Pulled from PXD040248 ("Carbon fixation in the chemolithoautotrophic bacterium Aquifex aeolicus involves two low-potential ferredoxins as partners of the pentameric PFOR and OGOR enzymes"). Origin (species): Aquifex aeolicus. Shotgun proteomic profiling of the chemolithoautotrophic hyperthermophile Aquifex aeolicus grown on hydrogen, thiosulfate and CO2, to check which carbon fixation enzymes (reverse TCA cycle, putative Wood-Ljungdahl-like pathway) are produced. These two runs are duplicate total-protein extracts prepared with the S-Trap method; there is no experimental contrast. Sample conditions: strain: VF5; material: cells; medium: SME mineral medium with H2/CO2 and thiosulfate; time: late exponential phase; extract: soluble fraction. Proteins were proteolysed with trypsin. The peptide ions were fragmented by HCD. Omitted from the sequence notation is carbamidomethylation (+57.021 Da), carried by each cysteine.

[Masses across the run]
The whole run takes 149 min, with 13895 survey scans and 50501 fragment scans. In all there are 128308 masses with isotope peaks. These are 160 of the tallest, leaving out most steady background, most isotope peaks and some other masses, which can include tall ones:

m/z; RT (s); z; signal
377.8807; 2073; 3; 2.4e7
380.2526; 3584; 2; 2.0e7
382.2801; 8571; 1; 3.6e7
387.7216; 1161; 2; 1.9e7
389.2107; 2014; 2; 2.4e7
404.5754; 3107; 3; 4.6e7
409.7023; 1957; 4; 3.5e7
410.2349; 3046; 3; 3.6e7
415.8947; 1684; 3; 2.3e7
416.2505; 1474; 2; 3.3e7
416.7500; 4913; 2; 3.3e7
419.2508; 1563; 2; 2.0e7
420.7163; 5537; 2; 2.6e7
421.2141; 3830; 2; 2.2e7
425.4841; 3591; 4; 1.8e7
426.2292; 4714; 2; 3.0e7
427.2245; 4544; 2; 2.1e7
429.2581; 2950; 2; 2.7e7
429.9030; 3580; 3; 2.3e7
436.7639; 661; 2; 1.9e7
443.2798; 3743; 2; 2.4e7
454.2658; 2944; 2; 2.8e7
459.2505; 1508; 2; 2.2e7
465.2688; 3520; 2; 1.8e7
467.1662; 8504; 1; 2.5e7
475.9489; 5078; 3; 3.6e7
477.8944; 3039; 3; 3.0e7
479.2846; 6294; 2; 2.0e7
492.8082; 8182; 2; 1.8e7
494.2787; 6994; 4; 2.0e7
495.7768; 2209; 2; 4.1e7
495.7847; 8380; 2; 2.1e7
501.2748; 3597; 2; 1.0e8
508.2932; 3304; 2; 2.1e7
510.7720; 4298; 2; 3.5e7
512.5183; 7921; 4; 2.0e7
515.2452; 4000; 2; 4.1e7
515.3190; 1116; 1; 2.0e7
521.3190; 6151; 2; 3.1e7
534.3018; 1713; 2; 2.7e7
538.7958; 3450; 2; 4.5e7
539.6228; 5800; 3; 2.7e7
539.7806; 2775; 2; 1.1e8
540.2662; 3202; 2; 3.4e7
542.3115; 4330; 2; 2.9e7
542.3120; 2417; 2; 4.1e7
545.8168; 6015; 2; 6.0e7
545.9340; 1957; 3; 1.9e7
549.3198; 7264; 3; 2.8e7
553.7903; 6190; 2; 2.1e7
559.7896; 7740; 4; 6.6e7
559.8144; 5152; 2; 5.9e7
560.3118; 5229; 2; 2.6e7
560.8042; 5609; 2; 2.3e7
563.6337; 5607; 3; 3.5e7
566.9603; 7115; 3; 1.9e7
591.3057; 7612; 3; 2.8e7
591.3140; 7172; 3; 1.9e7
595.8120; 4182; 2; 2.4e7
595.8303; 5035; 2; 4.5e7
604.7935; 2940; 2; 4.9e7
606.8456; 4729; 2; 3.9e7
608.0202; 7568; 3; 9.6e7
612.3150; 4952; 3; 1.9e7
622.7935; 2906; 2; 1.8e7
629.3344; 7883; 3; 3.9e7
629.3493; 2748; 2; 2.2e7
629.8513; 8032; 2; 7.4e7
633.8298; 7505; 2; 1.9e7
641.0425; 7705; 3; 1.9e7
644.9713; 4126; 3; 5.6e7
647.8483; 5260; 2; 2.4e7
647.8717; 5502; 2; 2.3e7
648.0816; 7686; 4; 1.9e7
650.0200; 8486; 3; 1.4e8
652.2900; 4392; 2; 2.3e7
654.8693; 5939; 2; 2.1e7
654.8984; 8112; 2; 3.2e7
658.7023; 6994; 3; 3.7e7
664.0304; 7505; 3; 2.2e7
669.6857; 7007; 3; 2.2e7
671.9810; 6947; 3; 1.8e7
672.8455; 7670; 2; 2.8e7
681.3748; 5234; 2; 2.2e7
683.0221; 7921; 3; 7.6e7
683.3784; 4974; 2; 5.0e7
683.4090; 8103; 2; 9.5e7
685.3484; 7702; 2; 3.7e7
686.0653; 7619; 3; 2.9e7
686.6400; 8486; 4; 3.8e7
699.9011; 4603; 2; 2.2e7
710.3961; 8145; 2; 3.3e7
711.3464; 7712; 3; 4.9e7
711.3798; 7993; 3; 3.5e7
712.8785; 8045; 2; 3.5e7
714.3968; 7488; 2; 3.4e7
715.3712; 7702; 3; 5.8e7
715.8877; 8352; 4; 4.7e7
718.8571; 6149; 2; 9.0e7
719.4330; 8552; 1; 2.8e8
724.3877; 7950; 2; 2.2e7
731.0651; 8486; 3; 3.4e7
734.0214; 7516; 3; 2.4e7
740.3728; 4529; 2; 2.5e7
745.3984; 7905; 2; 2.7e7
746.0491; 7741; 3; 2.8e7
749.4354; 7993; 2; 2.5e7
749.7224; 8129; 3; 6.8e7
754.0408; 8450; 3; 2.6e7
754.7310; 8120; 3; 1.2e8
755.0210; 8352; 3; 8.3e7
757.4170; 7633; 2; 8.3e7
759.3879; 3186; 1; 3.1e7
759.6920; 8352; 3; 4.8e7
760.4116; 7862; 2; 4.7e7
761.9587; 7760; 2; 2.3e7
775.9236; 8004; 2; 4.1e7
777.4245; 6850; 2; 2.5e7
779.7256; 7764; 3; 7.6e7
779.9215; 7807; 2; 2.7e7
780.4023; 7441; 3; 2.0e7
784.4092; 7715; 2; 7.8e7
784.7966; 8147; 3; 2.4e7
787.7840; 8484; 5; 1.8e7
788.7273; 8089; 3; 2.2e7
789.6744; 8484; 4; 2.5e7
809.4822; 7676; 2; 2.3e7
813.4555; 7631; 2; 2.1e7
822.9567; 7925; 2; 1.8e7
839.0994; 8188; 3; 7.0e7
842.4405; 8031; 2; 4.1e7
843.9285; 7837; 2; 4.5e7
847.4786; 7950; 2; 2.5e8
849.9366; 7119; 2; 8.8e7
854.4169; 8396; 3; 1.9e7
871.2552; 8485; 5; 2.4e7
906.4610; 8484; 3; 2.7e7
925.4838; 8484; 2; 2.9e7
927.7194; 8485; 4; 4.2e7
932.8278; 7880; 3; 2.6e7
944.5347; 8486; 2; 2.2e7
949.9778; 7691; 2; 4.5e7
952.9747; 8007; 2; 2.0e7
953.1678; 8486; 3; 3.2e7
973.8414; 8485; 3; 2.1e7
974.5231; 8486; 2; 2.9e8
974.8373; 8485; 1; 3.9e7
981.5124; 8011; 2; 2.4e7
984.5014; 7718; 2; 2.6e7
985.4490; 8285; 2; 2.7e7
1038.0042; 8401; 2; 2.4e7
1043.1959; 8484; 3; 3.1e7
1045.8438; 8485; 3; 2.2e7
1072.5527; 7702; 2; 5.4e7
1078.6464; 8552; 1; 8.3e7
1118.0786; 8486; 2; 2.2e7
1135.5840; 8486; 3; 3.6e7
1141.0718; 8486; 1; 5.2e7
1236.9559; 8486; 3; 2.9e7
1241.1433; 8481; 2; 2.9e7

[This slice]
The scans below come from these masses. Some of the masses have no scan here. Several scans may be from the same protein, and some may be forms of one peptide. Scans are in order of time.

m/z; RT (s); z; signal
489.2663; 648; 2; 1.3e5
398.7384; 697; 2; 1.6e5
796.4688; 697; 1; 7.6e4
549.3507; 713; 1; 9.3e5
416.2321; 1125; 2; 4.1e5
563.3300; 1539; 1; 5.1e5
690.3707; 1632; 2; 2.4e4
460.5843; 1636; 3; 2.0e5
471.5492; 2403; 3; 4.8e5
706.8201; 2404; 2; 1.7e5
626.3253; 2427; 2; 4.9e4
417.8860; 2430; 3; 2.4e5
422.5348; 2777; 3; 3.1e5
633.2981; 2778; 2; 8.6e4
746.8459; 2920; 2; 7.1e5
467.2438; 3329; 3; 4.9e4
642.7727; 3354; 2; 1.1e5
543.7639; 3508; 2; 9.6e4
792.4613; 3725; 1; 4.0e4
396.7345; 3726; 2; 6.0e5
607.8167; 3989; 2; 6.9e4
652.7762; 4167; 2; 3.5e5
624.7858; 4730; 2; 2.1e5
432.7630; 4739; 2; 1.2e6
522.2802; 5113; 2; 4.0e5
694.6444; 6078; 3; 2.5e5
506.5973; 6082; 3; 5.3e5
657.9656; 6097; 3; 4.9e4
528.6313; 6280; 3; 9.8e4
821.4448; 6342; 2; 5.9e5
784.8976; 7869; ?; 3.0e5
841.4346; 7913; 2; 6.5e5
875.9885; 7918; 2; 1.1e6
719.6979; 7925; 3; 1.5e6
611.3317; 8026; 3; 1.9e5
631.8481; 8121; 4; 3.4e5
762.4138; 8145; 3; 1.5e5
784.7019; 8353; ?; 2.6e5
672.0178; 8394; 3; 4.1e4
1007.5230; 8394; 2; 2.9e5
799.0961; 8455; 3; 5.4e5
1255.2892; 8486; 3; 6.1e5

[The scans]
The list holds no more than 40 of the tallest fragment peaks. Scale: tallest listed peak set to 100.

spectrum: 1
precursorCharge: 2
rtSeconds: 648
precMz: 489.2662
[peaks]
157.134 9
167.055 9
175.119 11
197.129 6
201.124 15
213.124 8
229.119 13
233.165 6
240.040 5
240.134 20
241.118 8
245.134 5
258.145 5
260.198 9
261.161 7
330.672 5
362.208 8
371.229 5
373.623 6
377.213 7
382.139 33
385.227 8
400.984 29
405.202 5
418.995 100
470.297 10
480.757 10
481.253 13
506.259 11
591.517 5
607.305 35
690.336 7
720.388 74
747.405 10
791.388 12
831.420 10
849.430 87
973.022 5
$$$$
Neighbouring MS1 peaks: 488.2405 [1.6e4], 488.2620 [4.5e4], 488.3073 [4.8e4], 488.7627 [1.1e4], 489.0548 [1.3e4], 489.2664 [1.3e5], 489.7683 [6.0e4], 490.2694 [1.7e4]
Possible identities:
1. KELTETTR [secure, 99%]
Source protein: Dehydrogenase (udh, O67126)
Ions assigned: 175.119 is y1 | 240.134 is b2-H2O | 241.118 is b2-NH3 | 258.145 is b2 | 371.229 is b3 | 377.213 is y3 | 480.757 is precursor-NH3^2 | 506.259 is y4 | 607.305 is y5 | 720.388 is y6 | 831.420 is y7-H2O | 849.430 is y7

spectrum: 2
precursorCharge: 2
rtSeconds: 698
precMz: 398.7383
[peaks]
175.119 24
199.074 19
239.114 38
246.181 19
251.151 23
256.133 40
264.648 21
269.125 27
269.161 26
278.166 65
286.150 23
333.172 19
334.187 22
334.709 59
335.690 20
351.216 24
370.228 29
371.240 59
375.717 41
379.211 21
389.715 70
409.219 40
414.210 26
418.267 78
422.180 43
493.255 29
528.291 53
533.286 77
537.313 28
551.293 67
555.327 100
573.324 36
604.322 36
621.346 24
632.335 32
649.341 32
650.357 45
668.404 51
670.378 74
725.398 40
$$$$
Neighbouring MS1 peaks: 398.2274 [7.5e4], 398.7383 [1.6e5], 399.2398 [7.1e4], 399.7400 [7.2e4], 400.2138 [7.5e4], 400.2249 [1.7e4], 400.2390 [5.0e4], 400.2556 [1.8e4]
Possible identities:
1. GALHTAVK [secure, 99%]
Source protein: Dehydrogenase (udh, O67126)
Ions assigned: 239.114 is internal HT | 246.181 is y2 | 251.151 is internal LH | 269.161 is y5-H2O^2 | 278.166 is y5^2 | 334.709 is y6^2 | 351.216 is a4 | 370.228 is y7^2 | 379.211 is b4 | 409.219 is internal HTAV | 418.267 is y4 | 533.286 is b6-H2O | 537.313 is y5-H2O | 551.293 is b6 | 555.327 is y5 | 650.357 is b7 | 668.404 is y6

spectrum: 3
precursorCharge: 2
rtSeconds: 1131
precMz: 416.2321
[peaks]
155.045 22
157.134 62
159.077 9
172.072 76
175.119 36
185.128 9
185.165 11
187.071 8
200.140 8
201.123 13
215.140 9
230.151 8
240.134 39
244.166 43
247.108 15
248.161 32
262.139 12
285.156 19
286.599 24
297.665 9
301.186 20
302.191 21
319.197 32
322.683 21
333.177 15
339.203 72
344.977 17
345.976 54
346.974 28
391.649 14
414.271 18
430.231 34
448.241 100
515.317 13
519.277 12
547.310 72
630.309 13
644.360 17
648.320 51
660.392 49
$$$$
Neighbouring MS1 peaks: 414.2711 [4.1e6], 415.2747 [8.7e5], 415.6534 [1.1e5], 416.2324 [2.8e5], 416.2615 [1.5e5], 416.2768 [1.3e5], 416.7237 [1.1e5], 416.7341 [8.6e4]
Possible identities:
1. GNLVEATK [secure, 99%]
Source protein: Cyclic pyranopterin monophosphate synthase (moaC, O66810)
Ions assigned: 155.045 is b2-NH3 | 172.072 is b2 | 230.151 is y2-H2O | 248.161 is y2 | 285.156 is b3 | 301.186 is y3-H2O | 319.197 is y3 | 430.231 is y4-H2O | 448.241 is y4 | 547.310 is y5 | 660.392 is y6

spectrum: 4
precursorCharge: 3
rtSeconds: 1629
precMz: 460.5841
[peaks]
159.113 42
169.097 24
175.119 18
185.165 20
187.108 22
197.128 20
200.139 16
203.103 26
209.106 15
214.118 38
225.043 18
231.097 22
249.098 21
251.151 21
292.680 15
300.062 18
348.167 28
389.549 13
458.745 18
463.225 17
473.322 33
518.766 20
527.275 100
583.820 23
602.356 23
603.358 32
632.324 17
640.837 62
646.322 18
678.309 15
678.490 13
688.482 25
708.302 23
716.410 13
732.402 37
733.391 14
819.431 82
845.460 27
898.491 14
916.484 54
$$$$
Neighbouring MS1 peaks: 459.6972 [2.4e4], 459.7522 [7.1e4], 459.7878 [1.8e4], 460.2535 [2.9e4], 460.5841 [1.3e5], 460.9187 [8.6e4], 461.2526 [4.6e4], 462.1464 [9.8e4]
Possible identities:
1. VNLHAENEGLRK [secure, 99%]
Source protein: Cyclic pyranopterin monophosphate synthase (moaC, O66810)
Ions assigned: 200.139 is y3-NH3^2 | 214.118 is b2 | 251.151 is internal LH | 292.680 is y5-H2O^2 | 389.549 is y10^3 | 458.745 is y8^2 | 473.322 is y4 | 518.766 is y9-NH3^2 | 527.275 is y9^2 | 583.820 is y10^2 | 602.356 is y5 | 632.324 is y11-NH3^2 | 640.837 is y11^2 | 646.322 is b6-H2O | 716.410 is y6 | 845.460 is y7 | 898.491 is y8-H2O | 916.484 is y8

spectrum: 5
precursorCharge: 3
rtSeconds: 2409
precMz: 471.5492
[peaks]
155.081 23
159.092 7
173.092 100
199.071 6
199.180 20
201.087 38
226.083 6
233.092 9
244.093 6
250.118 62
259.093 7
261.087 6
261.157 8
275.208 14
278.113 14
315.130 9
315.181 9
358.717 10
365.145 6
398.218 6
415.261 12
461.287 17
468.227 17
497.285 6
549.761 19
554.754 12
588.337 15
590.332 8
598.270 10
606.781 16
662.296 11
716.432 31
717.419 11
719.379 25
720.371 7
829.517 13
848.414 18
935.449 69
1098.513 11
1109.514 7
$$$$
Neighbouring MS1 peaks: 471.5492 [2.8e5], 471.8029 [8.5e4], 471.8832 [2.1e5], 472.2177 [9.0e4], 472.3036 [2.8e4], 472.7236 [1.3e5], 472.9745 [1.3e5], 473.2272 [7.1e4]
Possible identities:
1. AENYSEEEWKK [secure, 99%]
Source protein: Dehydrogenase (udh, O67126)
Ions assigned: 159.092 is imm. W | 173.092 is a2 | 201.087 is b2 | 226.083 is internal EN-H2O | 244.093 is internal EN | 250.118 is internal NY-CO | 259.093 is internal EE | 275.208 is y2 | 278.113 is internal NY | 315.130 is b3 | 315.181 is internal WK | 365.145 is internal NYS | 461.287 is y3 | 468.227 is y7^2 | 549.761 is y8^2 | 590.332 is y4 | 598.270 is y9-NH3^2 | 606.781 is y9^2 | 662.296 is y10-H2O^2 | 719.379 is y5 | 848.414 is y6 | 935.449 is y7 | 1098.513 is y8

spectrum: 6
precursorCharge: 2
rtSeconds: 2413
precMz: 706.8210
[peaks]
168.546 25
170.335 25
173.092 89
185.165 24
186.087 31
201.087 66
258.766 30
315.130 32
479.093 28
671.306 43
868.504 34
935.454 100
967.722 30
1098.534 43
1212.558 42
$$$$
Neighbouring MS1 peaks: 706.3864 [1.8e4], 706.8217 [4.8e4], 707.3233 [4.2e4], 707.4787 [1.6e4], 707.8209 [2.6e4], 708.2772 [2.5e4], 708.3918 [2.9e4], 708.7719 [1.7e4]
Same neutral mass as scan 5, in a different charge state and at about the same time. Recurring here: scan 5's b2, b3 and y7.
Possible identities:
1. AENYSEEEWKK [probable, 90%]
Source protein: Dehydrogenase (udh, O67126)
Ions assigned: 173.092 is a2 | 201.087 is b2 | 315.130 is b3 | 671.306 is y10^2 | 935.454 is y7 | 1212.558 is y9

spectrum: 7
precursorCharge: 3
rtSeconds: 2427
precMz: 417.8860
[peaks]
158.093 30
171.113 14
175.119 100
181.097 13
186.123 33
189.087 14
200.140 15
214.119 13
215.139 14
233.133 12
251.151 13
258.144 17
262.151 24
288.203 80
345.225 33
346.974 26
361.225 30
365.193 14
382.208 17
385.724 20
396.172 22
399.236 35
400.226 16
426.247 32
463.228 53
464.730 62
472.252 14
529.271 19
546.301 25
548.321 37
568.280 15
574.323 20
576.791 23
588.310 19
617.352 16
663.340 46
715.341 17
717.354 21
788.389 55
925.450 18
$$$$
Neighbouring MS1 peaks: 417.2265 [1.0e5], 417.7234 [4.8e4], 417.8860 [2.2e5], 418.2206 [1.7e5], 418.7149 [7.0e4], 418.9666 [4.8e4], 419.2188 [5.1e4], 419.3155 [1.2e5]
Relative to scan 4, this peptide measures about 128.09 Da lighter. Recurring here: that scan's b2. Shifted by that mass, divided by the ion's charge: that scan's y4 to 345.225 (y3 here), y6 to 588.310 (y5 here), y7 to 717.354 (y6 here), y8 to 788.389 (y7 here), y9^2 to 463.228 (y8^2 here).
Possible identities:
1. VNLHAENEGLR [secure, 99%]
Source protein: Cyclic pyranopterin monophosphate synthase (moaC, O66810)
Ions assigned: 158.093 is y1-NH3 | 171.113 is internal GL | 175.119 is y1 | 186.123 is a2 | 214.119 is b2 | 251.151 is internal LH | 288.203 is y2 | 345.225 is y3 | 365.193 is internal NLH | 463.228 is y8^2 | 568.280 is y10-NH3^2 | 576.791 is y10^2 | 588.310 is y5 | 717.354 is y6 | 788.389 is y7 | 925.450 is y8

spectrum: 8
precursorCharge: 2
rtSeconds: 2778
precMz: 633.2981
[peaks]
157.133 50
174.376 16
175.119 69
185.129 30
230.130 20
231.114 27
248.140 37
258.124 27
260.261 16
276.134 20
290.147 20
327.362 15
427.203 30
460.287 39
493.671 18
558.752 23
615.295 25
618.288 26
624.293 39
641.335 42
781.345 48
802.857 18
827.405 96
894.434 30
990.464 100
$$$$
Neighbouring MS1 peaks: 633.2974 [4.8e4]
Possible identities:
1. QFYGETIHDR [secure, 99%]
Source protein: Hydrogenase small subunit (mbhS2, O67095)
Ions assigned: 175.119 is y1 | 248.140 is a2 | 258.124 is b2-H2O | 276.134 is b2 | 290.147 is y2 | 427.203 is y3 | 624.293 is precursor-H2O^2 | 641.335 is y5 | 827.405 is y7 | 990.464 is y8

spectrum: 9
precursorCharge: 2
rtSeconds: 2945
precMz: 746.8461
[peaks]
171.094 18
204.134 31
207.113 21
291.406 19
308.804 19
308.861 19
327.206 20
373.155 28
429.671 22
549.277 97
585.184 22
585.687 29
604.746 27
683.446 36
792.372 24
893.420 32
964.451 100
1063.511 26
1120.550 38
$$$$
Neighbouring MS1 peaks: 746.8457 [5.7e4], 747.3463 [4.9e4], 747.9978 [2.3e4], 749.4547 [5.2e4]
Possible identities: none found

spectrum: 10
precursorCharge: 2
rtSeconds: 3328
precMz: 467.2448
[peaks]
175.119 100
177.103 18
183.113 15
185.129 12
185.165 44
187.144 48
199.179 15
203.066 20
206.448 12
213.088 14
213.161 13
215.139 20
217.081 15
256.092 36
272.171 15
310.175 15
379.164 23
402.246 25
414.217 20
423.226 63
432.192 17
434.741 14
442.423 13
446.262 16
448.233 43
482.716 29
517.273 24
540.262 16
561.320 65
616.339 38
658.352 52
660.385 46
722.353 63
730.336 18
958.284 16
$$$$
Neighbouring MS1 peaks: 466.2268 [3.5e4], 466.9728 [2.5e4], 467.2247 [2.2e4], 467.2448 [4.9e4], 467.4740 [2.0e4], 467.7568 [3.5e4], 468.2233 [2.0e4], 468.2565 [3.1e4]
Possible identities:
1. GSEVICLR [probable, 85%]
Source protein: tRNA threonylcarbamoyladenosine biosynthesis protein TsaE (tsaE, O67011)
Ions assigned: 175.119 is y1 | 256.092 is b3-H2O | 448.233 is y3 | 561.320 is y4 | 660.385 is y5

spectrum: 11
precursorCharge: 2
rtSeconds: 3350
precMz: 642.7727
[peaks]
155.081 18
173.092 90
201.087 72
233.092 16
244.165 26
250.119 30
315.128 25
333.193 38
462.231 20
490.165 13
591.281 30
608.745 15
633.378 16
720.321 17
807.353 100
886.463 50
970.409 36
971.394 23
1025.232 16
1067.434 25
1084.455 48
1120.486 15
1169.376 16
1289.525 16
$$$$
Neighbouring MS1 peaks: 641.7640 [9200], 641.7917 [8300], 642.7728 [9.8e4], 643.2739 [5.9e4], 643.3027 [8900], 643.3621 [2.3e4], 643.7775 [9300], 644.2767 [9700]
Compared with scan 5, this peptide measures about 128.09 Da lighter. The peaks in common include scan 5's b2 and b3. Shifted by that mass: that scan's y3 to 333.193 (y2 here), y4 to 462.231 (y3 here), y5 to 591.281 (y4 here), y6 to 720.321 (y5 here), y7 to 807.353 (y6 here).
Possible identities:
1. AENYSEEEWK [secure, 99%]
Source protein: Dehydrogenase (udh, O67126)
Ions assigned: 173.092 is a2 | 201.087 is b2 | 315.128 is b3 | 333.193 is y2 | 462.231 is y3 | 591.281 is y4 | 720.321 is y5 | 807.353 is y6 | 970.409 is y7 | 1067.434 is y8-NH3 | 1084.455 is y8

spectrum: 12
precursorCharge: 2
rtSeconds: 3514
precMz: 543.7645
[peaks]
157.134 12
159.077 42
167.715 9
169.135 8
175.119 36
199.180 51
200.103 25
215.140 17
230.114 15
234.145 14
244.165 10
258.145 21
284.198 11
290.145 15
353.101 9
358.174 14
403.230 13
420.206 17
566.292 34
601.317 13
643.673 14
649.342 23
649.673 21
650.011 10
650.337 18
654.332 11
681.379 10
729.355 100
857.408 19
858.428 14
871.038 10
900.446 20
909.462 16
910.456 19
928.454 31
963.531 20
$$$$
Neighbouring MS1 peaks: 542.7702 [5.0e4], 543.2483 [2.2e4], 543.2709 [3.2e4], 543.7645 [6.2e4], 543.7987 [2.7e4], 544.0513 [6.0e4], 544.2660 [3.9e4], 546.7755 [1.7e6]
Possible identities:
1. SAAQYYLDR [secure, 99%]
Source protein: Uncharacterized protein aq_1088 (aq_1088, O67178)
Ions assigned: 159.077 is b2 | 175.119 is y1 | 200.103 is internal AQ | 230.114 is b3 | 290.145 is y2 | 358.174 is b4 | 403.230 is y3 | 420.206 is y6-H2O^2 | 566.292 is y4 | 729.355 is y5 | 857.408 is y6 | 928.454 is y7

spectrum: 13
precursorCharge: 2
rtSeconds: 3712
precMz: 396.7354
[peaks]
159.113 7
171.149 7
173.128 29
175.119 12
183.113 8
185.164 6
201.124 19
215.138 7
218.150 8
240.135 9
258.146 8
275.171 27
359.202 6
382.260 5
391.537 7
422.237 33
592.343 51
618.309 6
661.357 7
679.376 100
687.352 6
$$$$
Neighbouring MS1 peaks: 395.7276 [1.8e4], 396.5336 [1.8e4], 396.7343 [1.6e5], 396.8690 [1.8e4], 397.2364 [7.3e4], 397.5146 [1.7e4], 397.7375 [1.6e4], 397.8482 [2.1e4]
Possible identities:
1. LSGIFGAK [secure, 99%]
Source protein: Cyclic pyranopterin monophosphate synthase (moaC, O66810)
Ions assigned: 173.128 is a2 | 183.113 is b2-H2O | 201.124 is b2 | 218.150 is y2 | 240.135 is b3-H2O | 258.146 is b3 | 275.171 is y3 | 422.237 is y4 | 592.343 is y6 | 661.357 is y7-H2O | 679.376 is y7

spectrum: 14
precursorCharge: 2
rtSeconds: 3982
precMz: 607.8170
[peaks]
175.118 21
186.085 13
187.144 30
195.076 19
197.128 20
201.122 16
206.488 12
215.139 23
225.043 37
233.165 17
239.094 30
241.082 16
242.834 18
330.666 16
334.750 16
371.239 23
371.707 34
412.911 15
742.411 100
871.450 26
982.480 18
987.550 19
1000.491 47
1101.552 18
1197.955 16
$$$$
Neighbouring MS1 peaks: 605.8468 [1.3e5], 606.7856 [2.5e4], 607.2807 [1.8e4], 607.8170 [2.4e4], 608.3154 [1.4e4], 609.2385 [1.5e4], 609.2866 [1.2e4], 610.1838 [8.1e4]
Possible identities:
1. LTEEPEEVIR [secure, 99%]
Source protein: Uncharacterized protein aq_1088 (aq_1088, O67178)
Ions assigned: 175.118 is y1 | 187.144 is a2 | 197.128 is b2-H2O | 215.139 is b2 | 371.707 is y6^2 | 742.411 is y6 | 871.450 is y7 | 982.480 is y8-H2O | 1000.491 is y8

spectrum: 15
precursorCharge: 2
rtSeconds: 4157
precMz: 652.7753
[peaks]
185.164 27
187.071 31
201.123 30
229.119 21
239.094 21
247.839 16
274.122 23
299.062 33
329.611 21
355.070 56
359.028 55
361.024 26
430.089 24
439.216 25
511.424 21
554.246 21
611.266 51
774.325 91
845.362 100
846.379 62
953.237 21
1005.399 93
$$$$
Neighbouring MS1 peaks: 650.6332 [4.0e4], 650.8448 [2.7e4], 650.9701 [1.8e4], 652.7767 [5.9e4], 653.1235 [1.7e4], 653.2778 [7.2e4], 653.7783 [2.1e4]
Possible identities:
1. ADLCAYGDYEK [secure, 99%]
Source protein: Dehydrogenase (udh, O67126)
Ions assigned: 187.071 is b2 | 201.123 is internal DL-CO | 229.119 is internal DL | 274.122 is internal LC | 439.216 is y3 | 554.246 is y4 | 611.266 is y5 | 774.325 is y6 | 845.362 is y7 | 1005.399 is y8

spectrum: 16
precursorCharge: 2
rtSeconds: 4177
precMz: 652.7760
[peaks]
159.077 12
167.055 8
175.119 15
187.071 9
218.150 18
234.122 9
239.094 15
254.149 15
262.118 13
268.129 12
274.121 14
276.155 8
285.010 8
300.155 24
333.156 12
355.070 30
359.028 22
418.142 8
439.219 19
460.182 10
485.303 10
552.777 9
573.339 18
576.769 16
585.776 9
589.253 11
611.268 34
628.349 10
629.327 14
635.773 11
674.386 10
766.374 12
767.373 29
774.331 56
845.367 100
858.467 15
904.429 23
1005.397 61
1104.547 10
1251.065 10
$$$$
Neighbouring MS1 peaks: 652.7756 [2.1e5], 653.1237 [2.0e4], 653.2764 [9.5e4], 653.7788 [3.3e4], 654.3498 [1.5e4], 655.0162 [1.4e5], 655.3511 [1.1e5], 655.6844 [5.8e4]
Same precursor as scan 15 and at about the same time. Shared peaks include that scan's b2, y3, y5, y6, y7 and y8.
Possible identities:
1. ADLCAYGDYEK [secure, 99%]
Source protein: Dehydrogenase (udh, O67126)
Ions assigned: 159.077 is a2 | 187.071 is b2 | 274.121 is internal LC | 276.155 is y2 | 300.155 is b3 | 439.219 is y3 | 460.182 is b4 | 611.268 is y5 | 774.331 is y6 | 845.367 is y7 | 1005.397 is y8

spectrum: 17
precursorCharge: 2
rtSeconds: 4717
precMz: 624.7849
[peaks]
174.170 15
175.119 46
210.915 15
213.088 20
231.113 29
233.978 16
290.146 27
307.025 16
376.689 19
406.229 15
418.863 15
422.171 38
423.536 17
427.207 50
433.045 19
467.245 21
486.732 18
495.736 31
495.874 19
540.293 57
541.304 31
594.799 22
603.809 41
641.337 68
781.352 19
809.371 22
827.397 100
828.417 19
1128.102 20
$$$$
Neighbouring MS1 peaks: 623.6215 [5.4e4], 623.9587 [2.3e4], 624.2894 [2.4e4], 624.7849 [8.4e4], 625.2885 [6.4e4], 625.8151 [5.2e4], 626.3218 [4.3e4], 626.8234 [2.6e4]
Compared with scan 8, this peptide measures about 17.03 Da lighter. Shared peaks include scan 8's y1, y2, y3, y5 and y7.
Possible identities:
1. (-17.03)-QFYGETIHDR [secure, 99%]
Source protein: Hydrogenase small subunit (mbhS2, O67095)
Ions assigned: 175.119 is y1 | 231.113 is a2 | 290.146 is y2 | 376.689 is y6-H2O^2 | 422.171 is b3 | 427.207 is y3 | 486.732 is y8-H2O^2 | 495.736 is y8^2 | 540.293 is y4 | 641.337 is y5 | 827.397 is y7

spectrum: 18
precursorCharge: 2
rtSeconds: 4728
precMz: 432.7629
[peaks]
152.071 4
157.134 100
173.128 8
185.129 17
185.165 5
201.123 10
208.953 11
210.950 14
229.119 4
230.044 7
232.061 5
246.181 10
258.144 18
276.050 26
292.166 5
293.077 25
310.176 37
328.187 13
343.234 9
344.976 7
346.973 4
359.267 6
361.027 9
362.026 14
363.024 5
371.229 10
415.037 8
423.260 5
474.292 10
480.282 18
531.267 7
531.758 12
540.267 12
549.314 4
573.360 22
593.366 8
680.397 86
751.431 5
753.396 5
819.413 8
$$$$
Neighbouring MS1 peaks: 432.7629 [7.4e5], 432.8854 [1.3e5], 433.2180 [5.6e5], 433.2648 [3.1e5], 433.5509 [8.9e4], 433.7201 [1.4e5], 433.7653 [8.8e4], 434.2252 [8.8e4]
Possible identities:
1. ALLEKYK [outside chance, 20%]
2. INLTLYK [outside chance, 15%]
Different peptides fit this precursor.
Source protein: Uncharacterized protein aq_aa07 (aq_aa07, O66402), if the peptide is right
Ions assigned (top candidate): 157.134 is a2 | 185.129 is b2 | 258.144 is internal EK | 292.166 is y2-H2O | 310.176 is y2 | 371.229 is internal LEK | 680.397 is y5

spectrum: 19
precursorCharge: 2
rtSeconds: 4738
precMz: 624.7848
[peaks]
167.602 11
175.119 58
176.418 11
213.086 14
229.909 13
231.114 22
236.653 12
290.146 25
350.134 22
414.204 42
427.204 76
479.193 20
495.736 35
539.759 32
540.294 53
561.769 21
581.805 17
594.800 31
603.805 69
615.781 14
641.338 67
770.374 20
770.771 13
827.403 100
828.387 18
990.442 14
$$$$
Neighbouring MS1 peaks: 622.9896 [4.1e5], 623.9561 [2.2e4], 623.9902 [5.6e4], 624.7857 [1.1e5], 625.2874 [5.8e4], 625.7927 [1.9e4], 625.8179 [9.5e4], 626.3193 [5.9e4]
Same precursor as scan 17 and at about the same time. Shared peaks include scan 17's y1, y2, y3, y4, y5, y7 and y8^2.
Possible identities:
1. (-17.03)-QFYGETIHDR [secure, 99%]
Source protein: Hydrogenase small subunit (mbhS2, O67095)
Ions assigned: 175.119 is y1 | 231.114 is a2 | 290.146 is y2 | 350.134 is internal YGE | 414.204 is y7^2 | 427.204 is y3 | 479.193 is b4 | 495.736 is y8^2 | 540.294 is y4 | 615.781 is precursor-H2O^2 | 641.338 is y5 | 770.374 is y6 | 827.403 is y7

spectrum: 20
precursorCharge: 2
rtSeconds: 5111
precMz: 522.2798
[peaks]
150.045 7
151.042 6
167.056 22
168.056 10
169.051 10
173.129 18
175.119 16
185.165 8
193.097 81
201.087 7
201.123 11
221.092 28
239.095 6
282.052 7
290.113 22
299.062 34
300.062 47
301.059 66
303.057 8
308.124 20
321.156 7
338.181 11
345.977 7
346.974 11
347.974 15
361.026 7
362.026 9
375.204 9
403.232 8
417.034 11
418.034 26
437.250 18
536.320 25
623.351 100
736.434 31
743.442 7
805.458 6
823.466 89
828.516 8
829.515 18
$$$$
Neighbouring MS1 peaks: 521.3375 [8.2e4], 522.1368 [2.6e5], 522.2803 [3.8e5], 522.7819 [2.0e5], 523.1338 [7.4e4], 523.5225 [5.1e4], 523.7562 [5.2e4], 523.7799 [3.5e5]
Possible identities:
1. GYSLSVVYR [secure, 99%]
Source protein: Dehydrogenase (udh, O67126)
Ions assigned: 173.129 is internal SL-CO | 175.119 is y1 | 193.097 is a2 | 201.123 is internal SL | 221.092 is b2 | 290.113 is b3-H2O | 308.124 is b3 | 321.156 is y2-NH3 | 338.181 is y2 | 403.232 is y7-H2O^2 | 437.250 is y3 | 536.320 is y4 | 623.351 is y5 | 736.434 is y6 | 805.458 is y7-H2O | 823.466 is y7

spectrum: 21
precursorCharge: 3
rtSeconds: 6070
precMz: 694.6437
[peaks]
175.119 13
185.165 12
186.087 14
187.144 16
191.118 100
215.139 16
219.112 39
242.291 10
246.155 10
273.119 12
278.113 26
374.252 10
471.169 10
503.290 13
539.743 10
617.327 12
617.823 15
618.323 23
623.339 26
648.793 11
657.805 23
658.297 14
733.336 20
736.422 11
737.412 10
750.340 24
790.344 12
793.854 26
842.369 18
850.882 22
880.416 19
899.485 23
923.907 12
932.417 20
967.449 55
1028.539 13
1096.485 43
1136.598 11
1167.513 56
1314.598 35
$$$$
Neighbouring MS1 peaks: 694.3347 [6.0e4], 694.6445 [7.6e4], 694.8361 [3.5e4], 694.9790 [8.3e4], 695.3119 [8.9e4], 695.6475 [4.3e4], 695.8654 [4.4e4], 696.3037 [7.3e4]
Possible identities:
1. AFYNSGQFAESFDDEKAR [secure, 99%]
Source protein: Hydrogenase small subunit (mbhS2, O67095)
Ions assigned: 175.119 is y1 | 186.087 is internal GQ | 191.118 is a2 | 219.112 is b2 | 246.155 is y2 | 273.119 is internal SGQ | 278.113 is internal YN | 374.252 is y3 | 503.290 is y4 | 539.743 is y9-H2O^2 | 618.323 is y5 | 648.793 is y11-H2O^2 | 657.805 is y11^2 | 733.336 is y6 | 750.340 is y13^2 | 793.854 is y14^2 | 842.369 is y15-NH3^2 | 850.882 is y15^2 | 880.416 is y7 | 923.907 is y16-NH3^2 | 932.417 is y16^2 | 967.449 is y8 | 1096.485 is y9 | 1167.513 is y10 | 1314.598 is y11

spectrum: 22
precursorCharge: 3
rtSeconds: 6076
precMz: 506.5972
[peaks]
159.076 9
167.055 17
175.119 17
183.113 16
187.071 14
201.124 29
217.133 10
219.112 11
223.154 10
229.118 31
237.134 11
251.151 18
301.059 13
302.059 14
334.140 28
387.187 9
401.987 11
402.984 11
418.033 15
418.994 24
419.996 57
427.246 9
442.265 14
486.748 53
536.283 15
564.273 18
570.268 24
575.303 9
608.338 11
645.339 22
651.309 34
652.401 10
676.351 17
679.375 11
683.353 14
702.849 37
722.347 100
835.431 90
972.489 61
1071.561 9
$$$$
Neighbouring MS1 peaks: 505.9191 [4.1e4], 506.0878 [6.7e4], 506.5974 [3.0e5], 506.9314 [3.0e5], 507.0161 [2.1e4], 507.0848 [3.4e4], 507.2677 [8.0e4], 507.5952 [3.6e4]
Possible identities:
1. IDAFVHLASPYER [secure, 99%]
Source protein: Dehydrogenase (udh, O67126)
Ions assigned: 159.076 is internal AS | 175.119 is y1 | 187.071 is internal DA | 201.124 is a2 | 219.112 is internal AF | 223.154 is internal HL-CO | 229.118 is b2 | 237.134 is internal VH | 251.151 is internal HL | 334.140 is internal DAF | 486.748 is y8^2 | 536.283 is y9^2 | 564.273 is y4 | 645.339 is y11^2 | 651.309 is y5 | 683.353 is b6 | 702.849 is y12^2 | 722.347 is y6 | 835.431 is y7 | 972.489 is y8 | 1071.561 is y9

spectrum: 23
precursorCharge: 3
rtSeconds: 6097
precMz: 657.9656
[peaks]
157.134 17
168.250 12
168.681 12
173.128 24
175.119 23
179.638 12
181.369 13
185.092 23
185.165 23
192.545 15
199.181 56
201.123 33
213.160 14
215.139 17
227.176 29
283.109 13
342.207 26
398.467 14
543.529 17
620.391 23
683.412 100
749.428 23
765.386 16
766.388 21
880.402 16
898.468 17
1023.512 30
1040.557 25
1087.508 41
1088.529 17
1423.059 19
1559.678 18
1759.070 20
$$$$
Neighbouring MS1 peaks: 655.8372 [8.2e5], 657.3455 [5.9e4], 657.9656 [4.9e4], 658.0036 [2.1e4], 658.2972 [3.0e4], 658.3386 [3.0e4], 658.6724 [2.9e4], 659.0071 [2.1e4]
Possible identities: no reliable match

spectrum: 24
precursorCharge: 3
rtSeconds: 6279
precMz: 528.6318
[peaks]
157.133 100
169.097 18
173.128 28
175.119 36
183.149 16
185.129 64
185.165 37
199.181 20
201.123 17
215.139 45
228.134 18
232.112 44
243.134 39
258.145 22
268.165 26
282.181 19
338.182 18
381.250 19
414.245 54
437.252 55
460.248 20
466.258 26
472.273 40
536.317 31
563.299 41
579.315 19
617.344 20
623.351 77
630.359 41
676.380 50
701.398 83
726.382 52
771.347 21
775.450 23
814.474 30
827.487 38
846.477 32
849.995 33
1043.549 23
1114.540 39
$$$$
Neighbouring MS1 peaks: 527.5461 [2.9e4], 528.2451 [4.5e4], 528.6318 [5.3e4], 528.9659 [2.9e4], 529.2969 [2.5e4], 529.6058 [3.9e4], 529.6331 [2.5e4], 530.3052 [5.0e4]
Against scan 20, the neutral mass is about 540.33 Da heavier. Shared peaks include scan 20's y1, y2, y3, y4 and y5.
Possible identities:
1. ALIDKGYSLSVVYR [secure, 99%]
Source protein: Dehydrogenase (udh, O67126)
Ions assigned: 157.133 is a2 | 175.119 is y1 | 185.129 is b2 | 338.182 is y2 | 437.252 is y3 | 536.317 is y4 | 623.351 is y5 | 1043.549 is y9

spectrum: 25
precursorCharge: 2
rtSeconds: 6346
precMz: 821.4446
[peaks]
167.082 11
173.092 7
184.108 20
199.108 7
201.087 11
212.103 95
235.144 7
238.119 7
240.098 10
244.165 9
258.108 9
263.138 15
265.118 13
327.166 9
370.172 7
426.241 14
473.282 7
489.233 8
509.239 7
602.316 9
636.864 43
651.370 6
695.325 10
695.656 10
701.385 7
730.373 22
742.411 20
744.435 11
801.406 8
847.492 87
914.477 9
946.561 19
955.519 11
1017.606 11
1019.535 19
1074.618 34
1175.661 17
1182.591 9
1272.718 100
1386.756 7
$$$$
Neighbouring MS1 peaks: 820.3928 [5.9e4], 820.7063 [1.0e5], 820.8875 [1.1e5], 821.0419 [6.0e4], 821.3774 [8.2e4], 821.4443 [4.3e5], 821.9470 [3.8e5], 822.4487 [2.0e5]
Possible identities:
1. ASPNPTGAVPVYEIVK [secure, 99%]
Source protein: Hydrogenase small subunit (mbhS2, O67095)
Ions assigned: 184.108 is internal PN-CO | 199.108 is internal PT | 212.103 is internal PN | 235.144 is internal VY-CO | 238.119 is b3-H2O | 263.138 is internal VY | 327.166 is internal PTGA | 370.172 is b4 | 489.233 is internal PVYE | 602.316 is internal PVYEI | 636.864 is y12^2 | 651.370 is y5 | 701.385 is internal PVYEIV | 742.411 is y14^2 | 847.492 is y7 | 946.561 is y8 | 1017.606 is y9 | 1074.618 is y10 | 1175.661 is y11 | 1272.718 is y12 | 1386.756 is y13
Looks chimeric with: AEEEYGAM(+15.99)SAIAGAVR, charge 2, m/z 820.88; its peaks: 201.087 is b2 | 473.282 is y5 | 744.435 is y8 | 1019.535 is y11 | 1182.591 is y12

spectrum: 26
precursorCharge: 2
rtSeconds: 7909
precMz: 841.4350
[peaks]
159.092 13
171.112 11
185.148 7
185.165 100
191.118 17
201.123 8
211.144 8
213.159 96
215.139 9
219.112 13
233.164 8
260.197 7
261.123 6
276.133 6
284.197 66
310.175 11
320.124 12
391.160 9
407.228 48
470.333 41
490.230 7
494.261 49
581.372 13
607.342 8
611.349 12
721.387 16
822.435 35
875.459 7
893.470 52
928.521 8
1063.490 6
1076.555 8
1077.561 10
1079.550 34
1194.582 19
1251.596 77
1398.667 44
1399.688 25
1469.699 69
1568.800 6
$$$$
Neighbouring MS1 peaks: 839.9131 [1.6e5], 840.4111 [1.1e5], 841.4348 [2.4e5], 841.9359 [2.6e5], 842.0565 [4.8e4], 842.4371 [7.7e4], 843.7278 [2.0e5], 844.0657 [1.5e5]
Possible identities:
1. IVAFGDWATNISPYK [secure, 99%]
Source protein: Dehydrogenase (udh, O67126)
Ions assigned: 159.092 is imm. W | 171.112 is internal VA | 185.165 is a2 | 191.118 is internal AF-CO | 201.123 is internal IS | 213.159 is b2 | 219.112 is internal AF | 261.123 is internal PY | 276.133 is internal AFG | 284.197 is b3 | 310.175 is y2 | 320.124 is internal FGD | 391.160 is internal AFGD | 407.228 is y3 | 494.261 is y4 | 607.342 is y5 | 721.387 is y6 | 822.435 is y7 | 875.459 is y8-H2O | 893.470 is y8 | 1079.550 is y9 | 1194.582 is y10 | 1251.596 is y11 | 1398.667 is y12 | 1469.699 is y13

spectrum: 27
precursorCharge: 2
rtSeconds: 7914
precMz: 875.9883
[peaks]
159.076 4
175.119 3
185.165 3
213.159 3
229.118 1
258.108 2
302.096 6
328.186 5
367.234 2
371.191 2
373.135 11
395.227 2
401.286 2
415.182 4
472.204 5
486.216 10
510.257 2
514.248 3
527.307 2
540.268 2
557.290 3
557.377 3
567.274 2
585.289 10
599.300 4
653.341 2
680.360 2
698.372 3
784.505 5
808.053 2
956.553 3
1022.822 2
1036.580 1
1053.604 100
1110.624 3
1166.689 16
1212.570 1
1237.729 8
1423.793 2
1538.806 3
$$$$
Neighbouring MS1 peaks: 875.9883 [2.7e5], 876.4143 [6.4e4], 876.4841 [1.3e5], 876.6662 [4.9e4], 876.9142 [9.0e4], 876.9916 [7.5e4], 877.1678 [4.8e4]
Possible identities: unidentified

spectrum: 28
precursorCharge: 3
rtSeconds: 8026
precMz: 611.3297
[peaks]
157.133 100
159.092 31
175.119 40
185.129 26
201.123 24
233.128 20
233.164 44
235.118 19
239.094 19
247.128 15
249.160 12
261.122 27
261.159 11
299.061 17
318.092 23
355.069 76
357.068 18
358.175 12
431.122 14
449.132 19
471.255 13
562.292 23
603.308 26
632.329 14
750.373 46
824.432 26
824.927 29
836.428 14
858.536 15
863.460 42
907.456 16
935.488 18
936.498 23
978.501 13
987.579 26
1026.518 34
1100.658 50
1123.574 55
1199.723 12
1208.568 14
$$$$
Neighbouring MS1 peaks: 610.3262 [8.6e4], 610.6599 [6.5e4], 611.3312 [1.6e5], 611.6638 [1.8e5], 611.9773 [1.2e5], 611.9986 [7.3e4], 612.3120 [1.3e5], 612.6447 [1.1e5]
Possible identities:
1. ALDDSMVIEEVKLLEK [probable, 90%]
Source protein: Cyclic pyranopterin monophosphate synthase (moaC, O66810)
Ions assigned: 157.133 is a2 | 185.129 is b2 | 318.092 is internal DDS | 449.132 is internal DDSM | 824.432 is y14^2 | 824.927 is y14^2+i | 858.536 is y7 | 987.579 is y8 | 1100.658 is y9 | 1199.723 is y10

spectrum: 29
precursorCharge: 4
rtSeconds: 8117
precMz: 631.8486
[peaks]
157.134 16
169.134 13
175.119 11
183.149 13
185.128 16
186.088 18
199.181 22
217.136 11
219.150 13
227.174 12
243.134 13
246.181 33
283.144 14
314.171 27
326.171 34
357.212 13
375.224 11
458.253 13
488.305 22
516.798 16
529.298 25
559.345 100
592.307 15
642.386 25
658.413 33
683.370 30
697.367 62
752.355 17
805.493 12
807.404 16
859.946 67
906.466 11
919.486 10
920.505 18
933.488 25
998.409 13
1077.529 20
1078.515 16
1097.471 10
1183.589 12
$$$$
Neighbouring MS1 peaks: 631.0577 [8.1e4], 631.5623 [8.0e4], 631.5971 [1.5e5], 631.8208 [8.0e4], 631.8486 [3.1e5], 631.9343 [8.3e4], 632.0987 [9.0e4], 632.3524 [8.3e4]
Possible identities:
1. KTGELLPFCHPIPLDFVALEVK via the M+1 peak [secure, 99%]
Source protein: Cyclic pyranopterin monophosphate synthase (moaC, O66810)
Ions assigned: 157.134 is internal AL-CO | 185.128 is internal AL | 199.181 is internal LL-CO | 227.174 is internal LL | 243.134 is internal EL | 246.181 is y2 | 314.171 is internal ALE | 326.171 is internal PLD | 357.212 is y3-H2O | 375.224 is y3 | 488.305 is y4 | 529.298 is b5 | 559.345 is y5 | 592.307 is b10^2 | 642.386 is b6 | 658.413 is y6 | 697.367 is b12^2 | 752.355 is internal PFCHPI | 805.493 is y7 | 859.946 is b15^2 | 920.505 is y8 | 933.488 is b16^2 | 1183.589 is b10

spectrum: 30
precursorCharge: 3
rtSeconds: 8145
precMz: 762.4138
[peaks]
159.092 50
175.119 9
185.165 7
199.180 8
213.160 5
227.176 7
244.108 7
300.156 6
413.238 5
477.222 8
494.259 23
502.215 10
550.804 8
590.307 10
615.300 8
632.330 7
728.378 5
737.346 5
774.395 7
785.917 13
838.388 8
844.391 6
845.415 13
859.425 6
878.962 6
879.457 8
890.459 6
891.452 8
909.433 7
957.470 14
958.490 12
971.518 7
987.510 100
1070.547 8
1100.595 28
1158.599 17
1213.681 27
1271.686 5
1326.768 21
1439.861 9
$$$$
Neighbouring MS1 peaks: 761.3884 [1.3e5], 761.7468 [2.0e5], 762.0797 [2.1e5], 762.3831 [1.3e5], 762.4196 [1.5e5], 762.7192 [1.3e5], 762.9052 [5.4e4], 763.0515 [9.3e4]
Possible identities:
1. VGWSDDALIIILPESEEKIR via the M+2 peak [probable, 90%]
Source protein: Cyclic pyranopterin monophosphate synthase (moaC, O66810)
Ions assigned: 159.092 is imm. W | 175.119 is y1 | 199.180 is internal LI-CO | 227.176 is internal LI | 244.108 is internal GW | 300.156 is internal DAL | 413.238 is internal DALI | 494.259 is y8^2 | 550.804 is y9^2 | 844.391 is b8 | 890.459 is y7 | 957.470 is b9 | 987.510 is y8 | 1070.547 is b10 | 1100.595 is y9 | 1213.681 is y10 | 1326.768 is y11 | 1439.861 is y12

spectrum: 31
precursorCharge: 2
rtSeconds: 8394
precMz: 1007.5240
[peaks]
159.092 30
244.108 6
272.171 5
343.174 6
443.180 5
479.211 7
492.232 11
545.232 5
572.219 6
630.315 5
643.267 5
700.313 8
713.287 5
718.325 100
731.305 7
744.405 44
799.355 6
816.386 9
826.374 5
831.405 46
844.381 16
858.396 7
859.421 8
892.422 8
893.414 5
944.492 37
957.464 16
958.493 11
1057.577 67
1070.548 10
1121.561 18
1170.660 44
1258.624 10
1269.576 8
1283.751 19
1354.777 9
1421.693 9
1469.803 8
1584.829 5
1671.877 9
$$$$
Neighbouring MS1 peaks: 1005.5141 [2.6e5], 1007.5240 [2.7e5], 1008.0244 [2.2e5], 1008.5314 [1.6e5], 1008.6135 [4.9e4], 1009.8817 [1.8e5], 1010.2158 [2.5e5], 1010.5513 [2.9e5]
Possible identities:
1. VGWSDDALIIILPESEEK [secure, 99%]
Source protein: Cyclic pyranopterin monophosphate synthase (moaC, O66810)
Ions assigned: 159.092 is imm. W | 244.108 is internal GW | 343.174 is b3 | 492.232 is y4 | 545.232 is b5 | 572.219 is internal PESEE | 700.313 is y6-H2O | 713.287 is b7-H2O | 718.325 is y6 | 731.305 is b7 | 816.386 is a8 | 826.374 is b8-H2O | 831.405 is y7 | 844.381 is b8 | 944.492 is y8 | 957.464 is b9 | 1057.577 is y9 | 1070.548 is b10 | 1170.660 is y10 | 1283.751 is y11 | 1354.777 is y12 | 1469.803 is y13 | 1584.829 is y14 | 1671.877 is y15

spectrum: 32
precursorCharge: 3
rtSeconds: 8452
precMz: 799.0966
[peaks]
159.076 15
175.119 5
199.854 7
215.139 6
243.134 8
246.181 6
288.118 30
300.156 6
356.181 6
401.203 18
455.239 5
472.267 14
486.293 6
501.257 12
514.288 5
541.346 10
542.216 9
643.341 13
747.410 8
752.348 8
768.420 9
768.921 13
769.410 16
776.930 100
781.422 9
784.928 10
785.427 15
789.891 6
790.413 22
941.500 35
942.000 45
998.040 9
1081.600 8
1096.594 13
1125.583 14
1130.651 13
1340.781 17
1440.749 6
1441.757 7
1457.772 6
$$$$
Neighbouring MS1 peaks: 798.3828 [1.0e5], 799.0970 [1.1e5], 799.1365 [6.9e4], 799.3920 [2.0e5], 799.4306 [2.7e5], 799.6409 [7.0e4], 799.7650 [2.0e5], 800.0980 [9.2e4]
Possible identities:
1. TGELLPFCHPIPLDFVALEVK [probable, 90%]
Source protein: Cyclic pyranopterin monophosphate synthase (moaC, O66810)
Ions assigned: 159.076 is b2 | 246.181 is y2 | 288.118 is b3 | 300.156 is internal GEL | 401.203 is b4 | 486.293 is a5 | 514.288 is b5 | 542.216 is internal PFCH | 643.341 is internal PLDFVA | 941.500 is y16^2 | 942.000 is y16^2+i | 998.040 is y17^2 | 1130.651 is y10 | 1340.781 is y12 | 1457.772 is b13-H2O

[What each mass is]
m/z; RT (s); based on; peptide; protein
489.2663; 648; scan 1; KELTETTR; udh
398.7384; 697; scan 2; GALHTAVK; udh
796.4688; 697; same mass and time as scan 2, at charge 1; GALHTAVK; udh
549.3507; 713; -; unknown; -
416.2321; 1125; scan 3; GNLVEATK; moaC
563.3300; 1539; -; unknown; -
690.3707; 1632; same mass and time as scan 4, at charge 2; VNLHAENEGLRK; moaC
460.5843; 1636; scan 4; VNLHAENEGLRK; moaC
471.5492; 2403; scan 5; AENYSEEEWKK; udh
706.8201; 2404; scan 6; AENYSEEEWKK; udh
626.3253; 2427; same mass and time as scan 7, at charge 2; VNLHAENEGLR; moaC
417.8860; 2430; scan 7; VNLHAENEGLR; moaC
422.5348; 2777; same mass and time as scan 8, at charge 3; QFYGETIHDR; mbhS2
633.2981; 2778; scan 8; QFYGETIHDR; mbhS2
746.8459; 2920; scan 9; unknown; -
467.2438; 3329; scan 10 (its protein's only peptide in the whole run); GSEVICLR; tsaE (rests on one peptide)
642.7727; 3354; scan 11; AENYSEEEWK; udh
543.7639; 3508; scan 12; SAAQYYLDR; aq_1088
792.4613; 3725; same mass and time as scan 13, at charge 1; LSGIFGAK; moaC
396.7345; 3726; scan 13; LSGIFGAK; moaC
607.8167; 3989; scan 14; LTEEPEEVIR; aq_1088
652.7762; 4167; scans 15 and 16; ADLCAYGDYEK; udh
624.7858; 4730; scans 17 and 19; (-17.03)-QFYGETIHDR; mbhS2
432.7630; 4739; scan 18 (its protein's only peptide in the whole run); ALLEKYK (only a guess); aq_aa07, if the peptide is right (rests on one peptide)
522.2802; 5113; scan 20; GYSLSVVYR; udh
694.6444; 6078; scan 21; AFYNSGQFAESFDDEKAR; mbhS2
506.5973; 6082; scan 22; IDAFVHLASPYER; udh
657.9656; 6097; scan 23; unknown; -
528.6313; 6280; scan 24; ALIDKGYSLSVVYR; udh
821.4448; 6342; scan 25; ASPNPTGAVPVYEIVK; mbhS2
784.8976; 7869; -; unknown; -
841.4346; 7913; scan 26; IVAFGDWATNISPYK; udh
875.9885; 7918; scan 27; unknown; -
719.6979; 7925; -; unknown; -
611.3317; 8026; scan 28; ALDDSMVIEEVKLLEK; moaC
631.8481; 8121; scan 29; KTGELLPFCHPIPLDFVALEVK via the M+1 peak; moaC
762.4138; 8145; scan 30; VGWSDDALIIILPESEEKIR via the M+2 peak; moaC
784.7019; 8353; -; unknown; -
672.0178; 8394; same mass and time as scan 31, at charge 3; VGWSDDALIIILPESEEK; moaC
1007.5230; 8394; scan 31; VGWSDDALIIILPESEEK; moaC
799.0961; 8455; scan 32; TGELLPFCHPIPLDFVALEVK; moaC
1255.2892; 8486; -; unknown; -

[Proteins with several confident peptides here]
- Scans 1, 2, 5, 6, 11, 15, 16, 20, 22, 24 and 26: 9 peptides of Dehydrogenase (udh, O67126). These scans cover residues 27-40, 65-75, 87-107, 143-157, 167-174 and 197-207 of its 254 residues.
- Scans 3, 4, 7, 13, 28, 29, 30, 31 and 32: 9 peptides of Cyclic pyranopterin monophosphate synthase (moaC, O66810). These scans cover residues 40-77, 118-133, 149-160 and 218-237 of its 254 residues.
- Scans 8, 17, 19, 21 and 25: 3 peptides of Hydrogenase small subunit (mbhS2, O67095). These scans cover residues 166-181, 222-231 and 236-253 of its 349 residues.
- Scans 12 and 14: 2 peptides of Uncharacterized protein aq_1088 (aq_1088, O67178). These scans cover residues 557-565 and 664-673 of its 761 residues.